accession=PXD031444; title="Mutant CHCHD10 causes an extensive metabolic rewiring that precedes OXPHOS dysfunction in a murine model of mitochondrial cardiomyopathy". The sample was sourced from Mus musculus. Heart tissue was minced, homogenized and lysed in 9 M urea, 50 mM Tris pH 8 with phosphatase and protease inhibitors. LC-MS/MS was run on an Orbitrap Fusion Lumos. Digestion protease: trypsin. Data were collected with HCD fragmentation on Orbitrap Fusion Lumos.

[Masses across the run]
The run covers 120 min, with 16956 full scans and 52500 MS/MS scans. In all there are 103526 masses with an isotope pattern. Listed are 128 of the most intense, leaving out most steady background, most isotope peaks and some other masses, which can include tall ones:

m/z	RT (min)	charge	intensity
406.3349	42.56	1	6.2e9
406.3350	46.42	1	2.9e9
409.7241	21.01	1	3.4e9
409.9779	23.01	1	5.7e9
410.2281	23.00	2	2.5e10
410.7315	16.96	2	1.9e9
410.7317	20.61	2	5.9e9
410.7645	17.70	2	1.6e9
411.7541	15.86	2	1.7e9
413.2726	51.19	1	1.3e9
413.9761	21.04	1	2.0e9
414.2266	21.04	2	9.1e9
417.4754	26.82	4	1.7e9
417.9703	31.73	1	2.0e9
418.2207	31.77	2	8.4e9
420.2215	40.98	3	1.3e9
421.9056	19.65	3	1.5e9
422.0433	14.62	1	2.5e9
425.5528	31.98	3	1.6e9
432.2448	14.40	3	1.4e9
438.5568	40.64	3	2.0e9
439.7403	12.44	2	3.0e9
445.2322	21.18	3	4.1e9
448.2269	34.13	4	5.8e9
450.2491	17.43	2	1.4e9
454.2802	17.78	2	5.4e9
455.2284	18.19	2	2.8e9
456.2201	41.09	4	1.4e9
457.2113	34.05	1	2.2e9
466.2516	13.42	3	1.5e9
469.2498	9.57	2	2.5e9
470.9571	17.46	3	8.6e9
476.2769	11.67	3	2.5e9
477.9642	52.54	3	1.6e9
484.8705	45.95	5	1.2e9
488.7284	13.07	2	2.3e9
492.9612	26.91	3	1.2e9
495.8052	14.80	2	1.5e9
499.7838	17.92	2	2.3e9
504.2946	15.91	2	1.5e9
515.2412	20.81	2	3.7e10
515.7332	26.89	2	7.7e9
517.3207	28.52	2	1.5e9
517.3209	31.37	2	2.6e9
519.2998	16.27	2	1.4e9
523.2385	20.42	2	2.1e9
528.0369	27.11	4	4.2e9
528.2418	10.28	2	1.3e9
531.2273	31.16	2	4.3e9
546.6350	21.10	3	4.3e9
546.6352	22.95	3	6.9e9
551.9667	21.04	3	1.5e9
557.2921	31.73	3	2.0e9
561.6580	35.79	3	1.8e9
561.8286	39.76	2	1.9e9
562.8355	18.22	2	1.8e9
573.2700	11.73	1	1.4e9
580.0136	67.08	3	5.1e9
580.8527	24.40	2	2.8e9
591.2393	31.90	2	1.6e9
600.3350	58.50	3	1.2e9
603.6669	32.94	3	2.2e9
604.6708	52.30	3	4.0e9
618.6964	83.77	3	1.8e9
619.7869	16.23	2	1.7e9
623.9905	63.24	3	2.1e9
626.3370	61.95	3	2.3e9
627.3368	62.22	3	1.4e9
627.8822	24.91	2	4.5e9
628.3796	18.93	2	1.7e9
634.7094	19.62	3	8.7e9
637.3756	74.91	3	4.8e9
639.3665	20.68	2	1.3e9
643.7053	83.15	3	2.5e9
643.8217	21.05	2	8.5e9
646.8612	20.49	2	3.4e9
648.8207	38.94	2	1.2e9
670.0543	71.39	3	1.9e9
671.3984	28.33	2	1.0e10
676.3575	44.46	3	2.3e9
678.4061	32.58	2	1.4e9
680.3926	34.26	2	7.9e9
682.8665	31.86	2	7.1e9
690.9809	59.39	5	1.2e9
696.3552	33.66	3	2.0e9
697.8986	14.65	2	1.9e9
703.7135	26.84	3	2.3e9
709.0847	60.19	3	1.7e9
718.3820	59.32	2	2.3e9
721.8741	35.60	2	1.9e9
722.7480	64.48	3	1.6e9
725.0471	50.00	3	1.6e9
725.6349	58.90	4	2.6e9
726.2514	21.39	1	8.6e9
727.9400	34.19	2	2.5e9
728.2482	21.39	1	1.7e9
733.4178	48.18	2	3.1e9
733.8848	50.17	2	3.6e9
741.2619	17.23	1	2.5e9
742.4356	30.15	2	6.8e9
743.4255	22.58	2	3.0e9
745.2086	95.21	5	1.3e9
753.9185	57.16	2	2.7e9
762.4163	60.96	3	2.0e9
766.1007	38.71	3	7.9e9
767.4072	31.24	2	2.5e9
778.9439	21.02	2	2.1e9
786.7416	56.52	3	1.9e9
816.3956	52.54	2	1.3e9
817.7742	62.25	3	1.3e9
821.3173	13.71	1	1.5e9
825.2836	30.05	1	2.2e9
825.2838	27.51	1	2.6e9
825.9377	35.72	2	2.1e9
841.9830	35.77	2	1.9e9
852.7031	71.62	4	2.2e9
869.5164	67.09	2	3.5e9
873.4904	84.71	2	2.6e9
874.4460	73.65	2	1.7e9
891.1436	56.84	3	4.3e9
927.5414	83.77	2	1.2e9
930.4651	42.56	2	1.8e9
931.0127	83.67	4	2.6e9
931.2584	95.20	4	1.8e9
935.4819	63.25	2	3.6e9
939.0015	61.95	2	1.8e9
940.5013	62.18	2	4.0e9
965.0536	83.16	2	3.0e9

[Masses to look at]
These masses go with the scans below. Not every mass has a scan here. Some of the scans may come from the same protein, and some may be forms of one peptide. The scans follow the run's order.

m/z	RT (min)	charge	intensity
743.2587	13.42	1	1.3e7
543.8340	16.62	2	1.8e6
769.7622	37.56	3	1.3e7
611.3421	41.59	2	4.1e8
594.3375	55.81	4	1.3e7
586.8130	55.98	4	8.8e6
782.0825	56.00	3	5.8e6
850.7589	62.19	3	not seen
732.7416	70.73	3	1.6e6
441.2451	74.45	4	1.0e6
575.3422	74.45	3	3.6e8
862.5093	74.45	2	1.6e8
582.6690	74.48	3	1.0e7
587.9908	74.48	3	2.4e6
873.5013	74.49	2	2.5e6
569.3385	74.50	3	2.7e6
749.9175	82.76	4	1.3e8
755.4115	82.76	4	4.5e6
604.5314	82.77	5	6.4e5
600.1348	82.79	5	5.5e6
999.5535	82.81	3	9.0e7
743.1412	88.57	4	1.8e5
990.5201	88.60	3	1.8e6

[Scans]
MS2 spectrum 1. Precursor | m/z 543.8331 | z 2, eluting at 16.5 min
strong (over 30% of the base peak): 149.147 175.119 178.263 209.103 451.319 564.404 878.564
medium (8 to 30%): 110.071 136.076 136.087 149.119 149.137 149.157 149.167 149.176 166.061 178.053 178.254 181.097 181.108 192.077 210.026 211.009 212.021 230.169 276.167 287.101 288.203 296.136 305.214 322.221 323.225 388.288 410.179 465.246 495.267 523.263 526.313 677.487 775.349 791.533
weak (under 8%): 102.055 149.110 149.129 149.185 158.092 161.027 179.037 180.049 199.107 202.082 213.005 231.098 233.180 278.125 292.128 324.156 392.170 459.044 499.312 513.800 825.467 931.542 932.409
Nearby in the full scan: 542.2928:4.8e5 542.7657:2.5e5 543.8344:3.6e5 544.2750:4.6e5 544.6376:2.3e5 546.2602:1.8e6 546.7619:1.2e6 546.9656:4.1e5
What it could be:
- AHSNILK(tmtpro) | almost certain, 98%
Marked peaks: 451.319 y1 +K(tmtpro), 564.404 y2 +L, 677.487 y3 +I, 791.533 y4 +N, 878.564 y5 +S, 209.103 b2 +AH, 296.136 b3 +S, 410.179 b4 +N, 523.263 b5 +I, 499.312 y6-H2O++, 278.125 b3-H2O, 392.170 b4-H2O, 181.108 a2, 495.267 a5, 110.071 H immonium, 305.214 cleaved tag

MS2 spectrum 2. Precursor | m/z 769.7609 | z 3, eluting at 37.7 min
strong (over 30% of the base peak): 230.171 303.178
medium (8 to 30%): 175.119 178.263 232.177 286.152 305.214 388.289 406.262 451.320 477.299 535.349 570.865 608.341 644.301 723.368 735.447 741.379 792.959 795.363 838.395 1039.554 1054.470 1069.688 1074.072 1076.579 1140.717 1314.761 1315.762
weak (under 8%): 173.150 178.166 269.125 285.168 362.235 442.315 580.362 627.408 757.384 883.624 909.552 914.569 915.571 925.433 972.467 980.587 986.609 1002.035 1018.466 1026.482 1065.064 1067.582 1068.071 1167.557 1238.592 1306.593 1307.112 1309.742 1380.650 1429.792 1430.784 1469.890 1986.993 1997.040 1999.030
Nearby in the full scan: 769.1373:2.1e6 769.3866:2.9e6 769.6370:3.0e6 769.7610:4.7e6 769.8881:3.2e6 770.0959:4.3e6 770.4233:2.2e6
What it could be:
- (tmtpro)-TAMDN(deam)SEIAGEK(tmtpro)K(tmtpro) | almost certain, 99%
Marked peaks: 451.320 y1 +K(tmtpro), 883.624 y2 +K(tmtpro), 442.315 y2++, 1069.688 y4 +GE, 535.349 y4++, 1140.717 y5 +A, 570.865 y5++, 627.408 y6++ +I, 1469.890 y8 +SE, 735.447 y8++, 792.959 y9++ +N(deam), 406.262 b1 +(tmtpro)-T, 477.299 b2 +A, 608.341 b3 +M, 723.368 b4 +D, 838.395 b5 +N(deam), 925.433 b6 +S, 1054.470 b7 +E, 1167.557 b8 +I, 1238.592 b9 +A, 1026.482 a7, 305.214 cleaved tag

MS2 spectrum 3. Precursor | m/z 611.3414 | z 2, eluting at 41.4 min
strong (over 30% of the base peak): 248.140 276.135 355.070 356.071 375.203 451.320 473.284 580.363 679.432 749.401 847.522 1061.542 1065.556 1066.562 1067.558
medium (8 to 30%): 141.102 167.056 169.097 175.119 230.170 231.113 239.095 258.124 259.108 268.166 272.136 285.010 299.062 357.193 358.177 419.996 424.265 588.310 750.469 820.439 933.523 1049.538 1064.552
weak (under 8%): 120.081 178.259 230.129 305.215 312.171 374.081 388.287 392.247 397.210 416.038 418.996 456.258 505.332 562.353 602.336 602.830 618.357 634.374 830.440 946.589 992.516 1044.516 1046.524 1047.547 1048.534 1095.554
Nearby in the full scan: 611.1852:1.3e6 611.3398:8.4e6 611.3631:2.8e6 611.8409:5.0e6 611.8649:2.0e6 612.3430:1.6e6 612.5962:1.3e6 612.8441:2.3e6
What it could be:
- (tmtpro)-SLEDALNR | almost certain, 99%
Marked peaks: 175.119 y1 +R, 473.284 y4 +ALN, 588.310 y5 +D, 830.440 y7 +LE, 392.247 b1 +(tmtpro)-S, 505.332 b2 +L, 634.374 b3 +E, 749.401 b4 +D, 820.439 b5 +A, 933.523 b6 +L, 272.136 y2-NH3, 456.258 y4-NH3, 602.336 prec-H2O++, 602.830 prec-NH3++, 305.215 cleaved tag

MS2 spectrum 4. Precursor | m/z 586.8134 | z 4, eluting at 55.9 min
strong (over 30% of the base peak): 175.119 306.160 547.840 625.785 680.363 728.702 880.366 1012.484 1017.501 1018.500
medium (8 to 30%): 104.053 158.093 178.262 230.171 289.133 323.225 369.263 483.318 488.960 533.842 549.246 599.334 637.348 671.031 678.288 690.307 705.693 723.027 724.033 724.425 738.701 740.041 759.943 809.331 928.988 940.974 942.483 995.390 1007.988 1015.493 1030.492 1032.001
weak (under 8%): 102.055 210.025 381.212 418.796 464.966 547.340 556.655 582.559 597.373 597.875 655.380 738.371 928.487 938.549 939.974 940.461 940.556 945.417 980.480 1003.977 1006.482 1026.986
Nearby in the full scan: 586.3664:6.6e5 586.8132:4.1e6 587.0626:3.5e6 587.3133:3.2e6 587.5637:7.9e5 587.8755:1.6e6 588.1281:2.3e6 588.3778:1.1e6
What it could be:
- (tmtpro)-K(tmtpro)VEEVRDAMENEMR | almost certain, 99%
Marked peaks: 175.119 y1 +R, 306.160 y2 +M, 549.246 y4 +NE, 678.288 y5 +E, 809.331 y6 +M, 880.366 y7 +A, 995.390 y8 +D, 625.785 y10++ +VR, 690.307 y11++ +E, 369.263 b1++ +(tmtpro)-K(tmtpro), 418.796 b2++ +V, 483.318 b3++ +E, 547.840 b4++ +E, 597.373 b5++ +V, 488.960 b7+++ +RD, 599.334 b10+++ +AME, 637.348 b11+++ +N, 680.363 b12+++ +E, 158.093 y1-NH3, 289.133 y2-NH3, 724.425 b7-NH3++, 759.943 b8-NH3++, 582.559 prec-NH3++++, 102.055 E immonium, 104.053 M immonium, 597.875 b5++ 13C

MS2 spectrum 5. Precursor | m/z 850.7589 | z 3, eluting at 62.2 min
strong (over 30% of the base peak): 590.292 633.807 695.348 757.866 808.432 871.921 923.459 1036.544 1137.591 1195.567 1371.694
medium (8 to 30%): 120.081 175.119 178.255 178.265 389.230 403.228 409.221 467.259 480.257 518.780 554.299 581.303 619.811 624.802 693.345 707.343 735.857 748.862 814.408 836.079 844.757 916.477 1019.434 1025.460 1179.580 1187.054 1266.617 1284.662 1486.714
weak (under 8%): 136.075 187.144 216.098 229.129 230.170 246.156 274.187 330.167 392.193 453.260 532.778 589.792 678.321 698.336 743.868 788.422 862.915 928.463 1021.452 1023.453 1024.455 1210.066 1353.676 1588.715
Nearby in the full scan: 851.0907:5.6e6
What it could be:
- (tmtpro)-RSQEQMDSFTLDINTAYAR | almost certain, 99%
Marked peaks: 175.119 y1 +R, 246.156 y2 +A, 409.221 y3 +Y, 480.257 y4 +A, 581.303 y5 +T, 695.348 y6 +N, 808.432 y7 +I, 923.459 y8 +D, 1036.544 y9 +L, 518.780 y9++, 1137.591 y10 +T, 1284.662 y11 +F, 1371.694 y12 +S, 1486.714 y13 +D, 743.868 y13++, 403.228 b4++, 467.259 b5++ +Q, 532.778 b6++ +M, 1179.580 b7 +D, 590.292 b7++, 1266.617 b8 +S, 633.807 b8++, 707.343 b9++ +F, 757.866 b10++ +T, 814.408 b11++ +L, 871.921 b12++ +D, 928.463 b13++ +I, 229.129 y2-NH3, 392.193 y3-NH3, 678.321 y6-NH3, 1353.676 y12-H2O, 788.422 b4-NH3, 916.477 b5-NH3, 624.802 b8-H2O++, 698.336 b9-H2O++, 748.862 b10-H2O++, 862.915 b12-H2O++, 844.757 prec-H2O+++, 216.098 internal SQ, 330.167 internal TLD, 120.081 F immonium, 136.075 Y immonium

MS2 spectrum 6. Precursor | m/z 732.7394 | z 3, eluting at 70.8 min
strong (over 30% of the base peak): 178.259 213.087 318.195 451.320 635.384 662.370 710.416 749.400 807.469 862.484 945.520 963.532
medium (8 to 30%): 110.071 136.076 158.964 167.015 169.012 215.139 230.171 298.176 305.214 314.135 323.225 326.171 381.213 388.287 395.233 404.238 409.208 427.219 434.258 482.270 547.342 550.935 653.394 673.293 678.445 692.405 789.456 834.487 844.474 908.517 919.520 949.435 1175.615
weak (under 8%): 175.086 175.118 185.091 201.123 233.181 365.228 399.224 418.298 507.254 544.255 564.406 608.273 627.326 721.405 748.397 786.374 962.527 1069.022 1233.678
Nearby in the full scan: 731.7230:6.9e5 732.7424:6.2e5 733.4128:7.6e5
What it could be:
- (tmtpro)-ELDSITPDITPGW(ox)K(tmtpro) | highly likely, 90%
Marked peaks: 451.320 y1 +K(tmtpro), 653.394 y2 +W(ox), 710.416 y3 +G, 807.469 y4 +P, 404.238 y4++, 908.517 y5 +T, 1233.678 y8 +PDI, 434.258 b1 +(tmtpro)-E, 547.342 b2 +L, 662.370 b3 +D, 749.400 b4 +S, 862.484 b5 +I, 963.532 b6 +T, 1175.615 b8 +PD, 635.384 y2-H2O, 692.405 y3-H2O, 789.456 y4-H2O, 844.474 b5-H2O, 945.520 b6-H2O, 721.405 a4, 834.487 a5, 185.091 internal PD-CO, 201.123 internal SI, 213.087 internal PD, 215.139 internal IT, 314.135 internal TPD, 326.171 internal PDI, 399.224 internal SITP, 427.219 internal ITPD, 305.214 cleaved tag

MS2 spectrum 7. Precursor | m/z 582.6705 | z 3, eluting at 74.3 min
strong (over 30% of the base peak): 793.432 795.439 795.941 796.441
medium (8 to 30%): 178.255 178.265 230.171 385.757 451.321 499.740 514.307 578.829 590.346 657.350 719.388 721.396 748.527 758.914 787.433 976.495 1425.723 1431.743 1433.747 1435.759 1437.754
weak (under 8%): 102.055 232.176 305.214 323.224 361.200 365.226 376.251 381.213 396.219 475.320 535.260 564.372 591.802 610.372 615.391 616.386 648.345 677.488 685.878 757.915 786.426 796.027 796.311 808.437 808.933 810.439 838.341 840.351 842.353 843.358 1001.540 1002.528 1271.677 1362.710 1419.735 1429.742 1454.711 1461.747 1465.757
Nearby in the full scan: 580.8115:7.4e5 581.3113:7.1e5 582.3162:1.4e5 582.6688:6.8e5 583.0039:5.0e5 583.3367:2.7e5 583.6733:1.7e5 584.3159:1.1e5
What it could be:
- (tmtpro)-AVDEAADALLK(tmtpro), carrying a sodium ion in place of a proton (+21.982 Da) at an undetermined site | highly likely, 90%
Marked peaks: 451.321 y1 +K(tmtpro), 677.488 y3 +LL, 748.527 y4 +A, 514.307 y7++ +AAD(na), 578.829 y8++ +E, 1271.677 y9 +D, 685.878 y10++ +V, 376.251 b1 +(tmtpro)-A, 475.320 b2 +V, 590.346 b3 +D, 719.388 b4 +E, 102.055 E immonium, 305.214 cleaved tag

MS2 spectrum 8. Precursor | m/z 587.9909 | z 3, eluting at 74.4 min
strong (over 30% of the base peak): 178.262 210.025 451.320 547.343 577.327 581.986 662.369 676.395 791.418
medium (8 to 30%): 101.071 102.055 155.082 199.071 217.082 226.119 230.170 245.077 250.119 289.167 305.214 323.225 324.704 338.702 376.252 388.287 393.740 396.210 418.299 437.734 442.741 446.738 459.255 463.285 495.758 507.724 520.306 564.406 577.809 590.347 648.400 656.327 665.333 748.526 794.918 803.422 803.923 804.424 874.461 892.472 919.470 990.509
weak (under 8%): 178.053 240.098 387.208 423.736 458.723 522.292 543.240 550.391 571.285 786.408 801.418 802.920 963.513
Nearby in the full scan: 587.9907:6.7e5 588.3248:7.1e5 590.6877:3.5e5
What it could be:
- (tmtpro)-AVDEAADALLK(tmtpro), carrying a calcium ion in place of two protons (+37.947 Da) at an undetermined site | about even, 40%
Marked peaks: 451.320 y1 +K(tmtpro), 564.406 y2 +L, 748.526 y4 +AL, 522.292 y7++ +AAD(ca), 376.252 b1 +(tmtpro)-A, 590.347 b3 +VD, 442.741 y5-NH3++, 577.809 y8-H2O++, 581.986 prec-H2O+++, 102.055 E immonium, 305.214 cleaved tag

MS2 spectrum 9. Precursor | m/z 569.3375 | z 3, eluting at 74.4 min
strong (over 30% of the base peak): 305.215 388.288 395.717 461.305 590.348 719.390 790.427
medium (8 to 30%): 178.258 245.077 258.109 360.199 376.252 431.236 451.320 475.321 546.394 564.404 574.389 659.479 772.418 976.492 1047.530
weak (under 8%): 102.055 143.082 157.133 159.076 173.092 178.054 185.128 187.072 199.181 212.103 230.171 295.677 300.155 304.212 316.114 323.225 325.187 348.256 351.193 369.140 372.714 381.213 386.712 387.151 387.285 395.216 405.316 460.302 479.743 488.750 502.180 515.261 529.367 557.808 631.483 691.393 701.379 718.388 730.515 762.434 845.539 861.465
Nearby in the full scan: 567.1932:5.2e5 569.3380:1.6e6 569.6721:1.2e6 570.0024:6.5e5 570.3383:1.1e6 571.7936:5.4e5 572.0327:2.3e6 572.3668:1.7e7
What it could be: unassigned

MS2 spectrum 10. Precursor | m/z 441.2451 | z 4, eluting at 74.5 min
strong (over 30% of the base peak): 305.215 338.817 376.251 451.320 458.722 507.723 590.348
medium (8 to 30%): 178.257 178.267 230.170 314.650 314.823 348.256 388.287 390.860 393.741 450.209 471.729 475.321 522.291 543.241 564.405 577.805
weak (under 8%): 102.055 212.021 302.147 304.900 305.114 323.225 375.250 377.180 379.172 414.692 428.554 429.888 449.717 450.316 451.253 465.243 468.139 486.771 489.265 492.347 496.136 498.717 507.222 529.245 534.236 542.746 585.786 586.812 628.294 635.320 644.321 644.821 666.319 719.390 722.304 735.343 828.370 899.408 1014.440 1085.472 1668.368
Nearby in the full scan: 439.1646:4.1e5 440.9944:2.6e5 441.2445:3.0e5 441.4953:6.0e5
What it could be: no confident match

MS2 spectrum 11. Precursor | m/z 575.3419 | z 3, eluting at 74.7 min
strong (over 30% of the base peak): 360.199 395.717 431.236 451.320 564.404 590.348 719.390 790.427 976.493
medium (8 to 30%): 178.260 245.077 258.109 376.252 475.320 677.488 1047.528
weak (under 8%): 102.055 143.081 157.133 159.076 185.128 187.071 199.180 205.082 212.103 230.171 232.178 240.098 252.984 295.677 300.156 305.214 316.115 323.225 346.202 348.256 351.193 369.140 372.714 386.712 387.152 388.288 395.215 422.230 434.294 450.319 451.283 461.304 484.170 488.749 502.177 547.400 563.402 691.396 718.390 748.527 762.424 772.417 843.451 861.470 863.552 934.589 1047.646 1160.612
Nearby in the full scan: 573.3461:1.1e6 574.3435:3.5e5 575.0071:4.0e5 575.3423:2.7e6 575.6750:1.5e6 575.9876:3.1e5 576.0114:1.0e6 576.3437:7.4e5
Against scan 7, the neutral mass is about 21.99 Da lighter. The peaks in common include scan 7's b1, b2, b3, b4, y1, y3 and y4.
What it could be:
- (tmtpro)-AVDEAADALLK(tmtpro) | almost certain, 99%
Marked peaks: 451.320 y1 +K(tmtpro), 564.404 y2 +L, 677.488 y3 +L, 748.527 y4 +A, 863.552 y5 +D, 934.589 y6 +A, 376.252 b1 +(tmtpro)-A, 475.320 b2 +V, 590.348 b3 +D, 719.390 b4 +E, 790.427 b5 +A, 861.470 b6 +A, 976.493 b7 +D, 1047.528 b8 +A, 1160.612 b9 +L, 434.294 y1-NH3, 772.417 b5-H2O, 843.451 b6-H2O, 348.256 a1, 691.396 a4, 143.081 internal AA, 157.133 internal AL-CO, 159.076 internal AD-CO, 185.128 internal AL, 187.071 internal AD, 245.077 internal DE, 258.109 internal AAD, 300.156 internal DAL, 316.115 internal DEA, 387.152 internal DEAA, 102.055 E immonium, 305.214 cleaved tag

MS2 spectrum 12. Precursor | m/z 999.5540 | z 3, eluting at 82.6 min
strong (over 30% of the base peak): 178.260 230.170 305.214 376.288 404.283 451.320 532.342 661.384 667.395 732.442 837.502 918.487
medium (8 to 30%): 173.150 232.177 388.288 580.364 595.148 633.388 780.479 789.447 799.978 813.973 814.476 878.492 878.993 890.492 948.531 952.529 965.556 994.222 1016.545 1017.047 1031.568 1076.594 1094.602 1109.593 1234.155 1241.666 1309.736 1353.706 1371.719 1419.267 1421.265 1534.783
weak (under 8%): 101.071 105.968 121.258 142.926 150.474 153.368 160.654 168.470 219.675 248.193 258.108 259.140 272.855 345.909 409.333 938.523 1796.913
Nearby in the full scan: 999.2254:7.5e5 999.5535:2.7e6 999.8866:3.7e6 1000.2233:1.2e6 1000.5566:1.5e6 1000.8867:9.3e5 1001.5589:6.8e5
What it could be:
- (tmtpro)-VQEQELK(tmtpro)YEFEQGLSEK(tmtpro) | almost certain, 99%
Marked peaks: 451.320 y1 +K(tmtpro), 580.364 y2 +E, 667.395 y3 +S, 780.479 y4 +L, 837.502 y5 +G, 965.556 y6 +Q, 1094.602 y7 +E, 1241.666 y8 +F, 404.283 b1 +(tmtpro)-V, 532.342 b2 +Q, 661.384 b3 +E, 789.447 b4 +Q, 918.487 b5 +E, 1031.568 b6 +L, 732.442 b7++ +K(tmtpro), 813.973 b8++ +Y, 878.492 b9++ +E, 1016.545 b11++ +FE, 948.531 y6-NH3, 1076.594 y7-H2O, 376.288 a1, 633.388 a3, 890.492 a5, 258.108 internal QE, 101.071 Q immonium, 305.214 cleaved tag, 878.993 b9++ 13C, 1017.047 b11++ 13C

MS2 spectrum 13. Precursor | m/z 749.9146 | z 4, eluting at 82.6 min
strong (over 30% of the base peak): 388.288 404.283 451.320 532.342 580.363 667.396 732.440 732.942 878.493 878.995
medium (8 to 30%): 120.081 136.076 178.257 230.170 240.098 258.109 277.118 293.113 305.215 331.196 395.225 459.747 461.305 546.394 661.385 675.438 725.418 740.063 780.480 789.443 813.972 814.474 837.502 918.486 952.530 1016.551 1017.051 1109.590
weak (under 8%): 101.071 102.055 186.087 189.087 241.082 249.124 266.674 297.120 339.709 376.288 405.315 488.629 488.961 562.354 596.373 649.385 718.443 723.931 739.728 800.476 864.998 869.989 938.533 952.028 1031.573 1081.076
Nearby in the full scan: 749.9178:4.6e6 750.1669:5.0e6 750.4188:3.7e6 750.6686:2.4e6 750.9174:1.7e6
The same neutral mass as scan 12, in a different charge state and at about the same time. Shared peaks include that scan's b8++, b9++, b11++, y1, y2, y3, y4 and y5.
What it could be:
- (tmtpro)-VQEQELK(tmtpro)YEFEQGLSEK(tmtpro) | almost certain, 99%
Marked peaks: 451.320 y1 +K(tmtpro), 580.363 y2 +E, 667.396 y3 +S, 780.480 y4 +L, 837.502 y5 +G, 404.283 b1 +(tmtpro)-V, 532.342 b2 +Q, 661.385 b3 +E, 789.443 b4 +Q, 918.486 b5 +E, 1031.573 b6 +L, 732.440 b7++ +K(tmtpro), 813.972 b8++ +Y, 878.493 b9++ +E, 952.028 b10++ +F, 1016.551 b11++ +E, 562.354 y2-H2O, 649.385 y3-H2O, 723.931 b7-NH3++, 376.288 a1, 186.087 internal QG, 240.098 internal QE-H2O, 249.124 internal EF-CO, 258.109 internal QE, 277.118 internal EF, 293.113 internal YE, 546.394 internal LK(tmtpro), 596.373 internal K(tmtpro)Y, 675.438 internal ELK(tmtpro), 725.418 internal K(tmtpro)YE, 101.071 Q immonium, 102.055 E immonium, 120.081 F immonium, 136.076 Y immonium, 305.215 cleaved tag, 732.942 b7++ 13C, 814.474 b8++ 13C, 878.995 b9++ 13C, 952.530 b10++ 13C, 1017.051 b11++ 13C

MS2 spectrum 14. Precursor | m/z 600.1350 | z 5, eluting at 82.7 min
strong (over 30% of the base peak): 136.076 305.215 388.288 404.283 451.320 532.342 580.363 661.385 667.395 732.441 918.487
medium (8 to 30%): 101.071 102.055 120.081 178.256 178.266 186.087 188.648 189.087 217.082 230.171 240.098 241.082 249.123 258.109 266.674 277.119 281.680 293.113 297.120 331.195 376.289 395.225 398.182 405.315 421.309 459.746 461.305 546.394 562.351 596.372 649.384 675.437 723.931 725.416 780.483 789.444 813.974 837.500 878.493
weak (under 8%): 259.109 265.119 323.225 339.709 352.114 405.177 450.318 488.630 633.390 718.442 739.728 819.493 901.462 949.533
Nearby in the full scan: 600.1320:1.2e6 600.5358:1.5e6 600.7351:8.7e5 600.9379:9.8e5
Same neutral mass as scan 12, at another charge and at about the same time. Recurring here: scan 12's b7++, b8++, b9++, y1, y2, y3, y4 and y5.
What it could be:
- (tmtpro)-VQEQELK(tmtpro)YEFEQGLSEK(tmtpro) | almost certain, 99%
Marked peaks: 451.320 y1 +K(tmtpro), 580.363 y2 +E, 667.395 y3 +S, 780.483 y4 +L, 837.500 y5 +G, 404.283 b1 +(tmtpro)-V, 532.342 b2 +Q, 661.385 b3 +E, 789.444 b4 +Q, 918.487 b5 +E, 732.441 b7++ +LK(tmtpro), 813.974 b8++ +Y, 878.493 b9++ +E, 562.351 y2-H2O, 281.680 y2-H2O++, 649.384 y3-H2O, 819.493 y5-H2O, 901.462 b5-NH3, 723.931 b7-NH3++, 376.289 a1, 633.390 a3, 186.087 internal QG, 189.087 internal SE-CO, 217.082 internal SE, 240.098 internal QE-H2O, 249.123 internal EF-CO, 258.109 internal QE, 259.109 internal EF-H2O, 265.119 internal YE-CO, 277.119 internal EF, 293.113 internal YE, 405.177 internal FEQ, 546.394 internal LK(tmtpro), 596.372 internal K(tmtpro)Y, 675.437 internal ELK(tmtpro), 725.416 internal K(tmtpro)YE, 101.071 Q immonium, 102.055 E immonium, 120.081 F immonium, 136.076 Y immonium, 305.215 cleaved tag

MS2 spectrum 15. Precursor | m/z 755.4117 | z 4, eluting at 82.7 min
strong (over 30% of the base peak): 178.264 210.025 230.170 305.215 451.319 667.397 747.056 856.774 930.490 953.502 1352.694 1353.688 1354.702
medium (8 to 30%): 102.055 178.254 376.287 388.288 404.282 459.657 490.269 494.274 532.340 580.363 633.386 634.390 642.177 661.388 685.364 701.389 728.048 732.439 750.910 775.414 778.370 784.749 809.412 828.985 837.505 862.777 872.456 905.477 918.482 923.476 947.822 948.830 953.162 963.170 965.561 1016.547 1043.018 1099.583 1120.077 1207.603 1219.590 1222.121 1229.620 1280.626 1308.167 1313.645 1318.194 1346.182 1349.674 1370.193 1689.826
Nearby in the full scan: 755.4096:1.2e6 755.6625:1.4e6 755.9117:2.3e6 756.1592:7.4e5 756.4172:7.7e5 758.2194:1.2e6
Compared with scan 12, the neutral mass is about 21.98 Da heavier. Shared peaks include scan 12's b3, b5, b7++, y1, y2, y3, y5 and y6.
What it could be:
- (tmtpro)-VQEQELK(tmtpro)YEFEQGLSEK(tmtpro) + a sodium ion in place of a proton (+21.982 Da) (site open) | highly likely, 90%
Marked peaks: 451.319 y1 +K(tmtpro), 580.363 y2 +E, 667.397 y3 +S, 837.505 y5 +GL, 965.561 y6 +Q, 778.370 y10++, 1308.167 y16++, 872.456 y16+++, 404.282 b1 +(tmtpro)-V, 532.340 b2 +Q, 661.388 b3 +E, 918.482 b5 +QE, 732.439 b7++ +LK(tmtpro), 1120.077 b13++, 376.287 a1, 633.386 a3, 750.910 prec-H2O++++, 102.055 E immonium, 305.215 cleaved tag

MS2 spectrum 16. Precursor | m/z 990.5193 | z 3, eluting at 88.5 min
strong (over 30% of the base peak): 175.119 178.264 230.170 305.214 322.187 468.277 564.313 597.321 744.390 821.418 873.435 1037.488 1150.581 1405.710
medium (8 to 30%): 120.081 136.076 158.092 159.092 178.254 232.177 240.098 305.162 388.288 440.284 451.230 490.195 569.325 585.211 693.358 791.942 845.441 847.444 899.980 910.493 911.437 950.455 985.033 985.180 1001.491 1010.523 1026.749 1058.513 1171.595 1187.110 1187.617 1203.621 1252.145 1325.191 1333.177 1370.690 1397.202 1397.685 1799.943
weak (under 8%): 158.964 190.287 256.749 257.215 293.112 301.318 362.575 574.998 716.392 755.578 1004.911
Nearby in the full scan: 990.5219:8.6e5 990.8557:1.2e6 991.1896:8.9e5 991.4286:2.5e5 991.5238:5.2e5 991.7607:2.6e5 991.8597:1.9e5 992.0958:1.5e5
What it could be:
- (tmtpro)-YEFEQGLSEK(tmtpro)LSEQELEFR | almost certain, 99%
Marked peaks: 175.119 y1 +R, 322.187 y2 +F, 451.230 y3 +E, 564.313 y4 +L, 693.358 y5 +E, 821.418 y6 +Q, 950.455 y7 +E, 1037.488 y8 +S, 1150.581 y9 +L, 791.942 y10++ +K(tmtpro), 899.980 y12++ +SE, 985.033 y14++ +GL, 1187.110 y17++ +FEQ, 468.277 b1 +(tmtpro)-Y, 597.321 b2 +E, 744.390 b3 +F, 873.435 b4 +E, 1001.491 b5 +Q, 1058.513 b6 +G, 1171.595 b7 +L, 910.493 b10++ +SEK(tmtpro), 1203.621 b15++, 158.092 y1-NH3, 305.162 y2-NH3, 440.284 a1, 569.325 a2, 716.392 a3, 845.441 a4, 120.081 F immonium, 136.076 Y immonium, 305.214 cleaved tag, 1187.617 y17++ 13C

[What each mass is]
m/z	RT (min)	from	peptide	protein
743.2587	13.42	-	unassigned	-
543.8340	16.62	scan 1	AHSNILK(tmtpro)	Immt
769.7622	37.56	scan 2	(tmtpro)-TAMDN(deam)SEIAGEK(tmtpro)K(tmtpro)	Immt
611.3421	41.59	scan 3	(tmtpro)-SLEDALNR	Immt
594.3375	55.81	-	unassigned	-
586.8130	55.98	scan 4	(tmtpro)-K(tmtpro)VEEVRDAMENEMR	Immt
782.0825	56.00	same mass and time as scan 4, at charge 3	(tmtpro)-K(tmtpro)VEEVRDAMENEMR	Immt
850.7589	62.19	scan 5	(tmtpro)-RSQEQMDSFTLDINTAYAR	Immt
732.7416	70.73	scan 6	(tmtpro)-ELDSITPDITPGW(ox)K(tmtpro)	Immt
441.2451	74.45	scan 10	unassigned	-
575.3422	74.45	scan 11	(tmtpro)-AVDEAADALLK(tmtpro)	Immt
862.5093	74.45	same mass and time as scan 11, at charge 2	(tmtpro)-AVDEAADALLK(tmtpro)	Immt
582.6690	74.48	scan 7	(tmtpro)-AVDEAADALLK(tmtpro) + a sodium ion in place of a proton (+21.982 Da) (site open)	Immt
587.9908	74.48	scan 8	(tmtpro)-AVDEAADALLK(tmtpro) with a calcium ion in place of two protons (+37.947 Da) (unlocalised) (only a guess)	Immt, if the peptide is right
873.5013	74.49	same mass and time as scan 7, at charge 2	(tmtpro)-AVDEAADALLK(tmtpro) with a sodium ion in place of a proton (+21.982 Da); the site is not settled	Immt
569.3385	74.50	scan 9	unassigned	-
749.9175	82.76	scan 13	(tmtpro)-VQEQELK(tmtpro)YEFEQGLSEK(tmtpro)	Immt
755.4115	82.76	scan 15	(tmtpro)-VQEQELK(tmtpro)YEFEQGLSEK(tmtpro), carrying a sodium ion in place of a proton (+21.982 Da) at an undetermined site	Immt
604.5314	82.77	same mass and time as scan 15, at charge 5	(tmtpro)-VQEQELK(tmtpro)YEFEQGLSEK(tmtpro) + a sodium ion in place of a proton (+21.982 Da) (site open)	Immt
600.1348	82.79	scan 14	(tmtpro)-VQEQELK(tmtpro)YEFEQGLSEK(tmtpro)	Immt
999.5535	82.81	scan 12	(tmtpro)-VQEQELK(tmtpro)YEFEQGLSEK(tmtpro)	Immt
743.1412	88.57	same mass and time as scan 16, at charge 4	(tmtpro)-YEFEQGLSEK(tmtpro)LSEQELEFR	Immt
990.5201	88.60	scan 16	(tmtpro)-YEFEQGLSEK(tmtpro)LSEQELEFR	Immt

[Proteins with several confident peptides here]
- Scans 1, 2, 3, 4, 5, 6, 7, 11, 12, 13, 14, 15 and 16: 9 peptides of MICOS complex subunit Mic60 (Immt, Q8CAQ8). These scans cover residues 222-229, 250-269, 286-296, 371-384, 466-479, 499-524 and 526-544 of its 757 residues. Scan 8 may belong here too.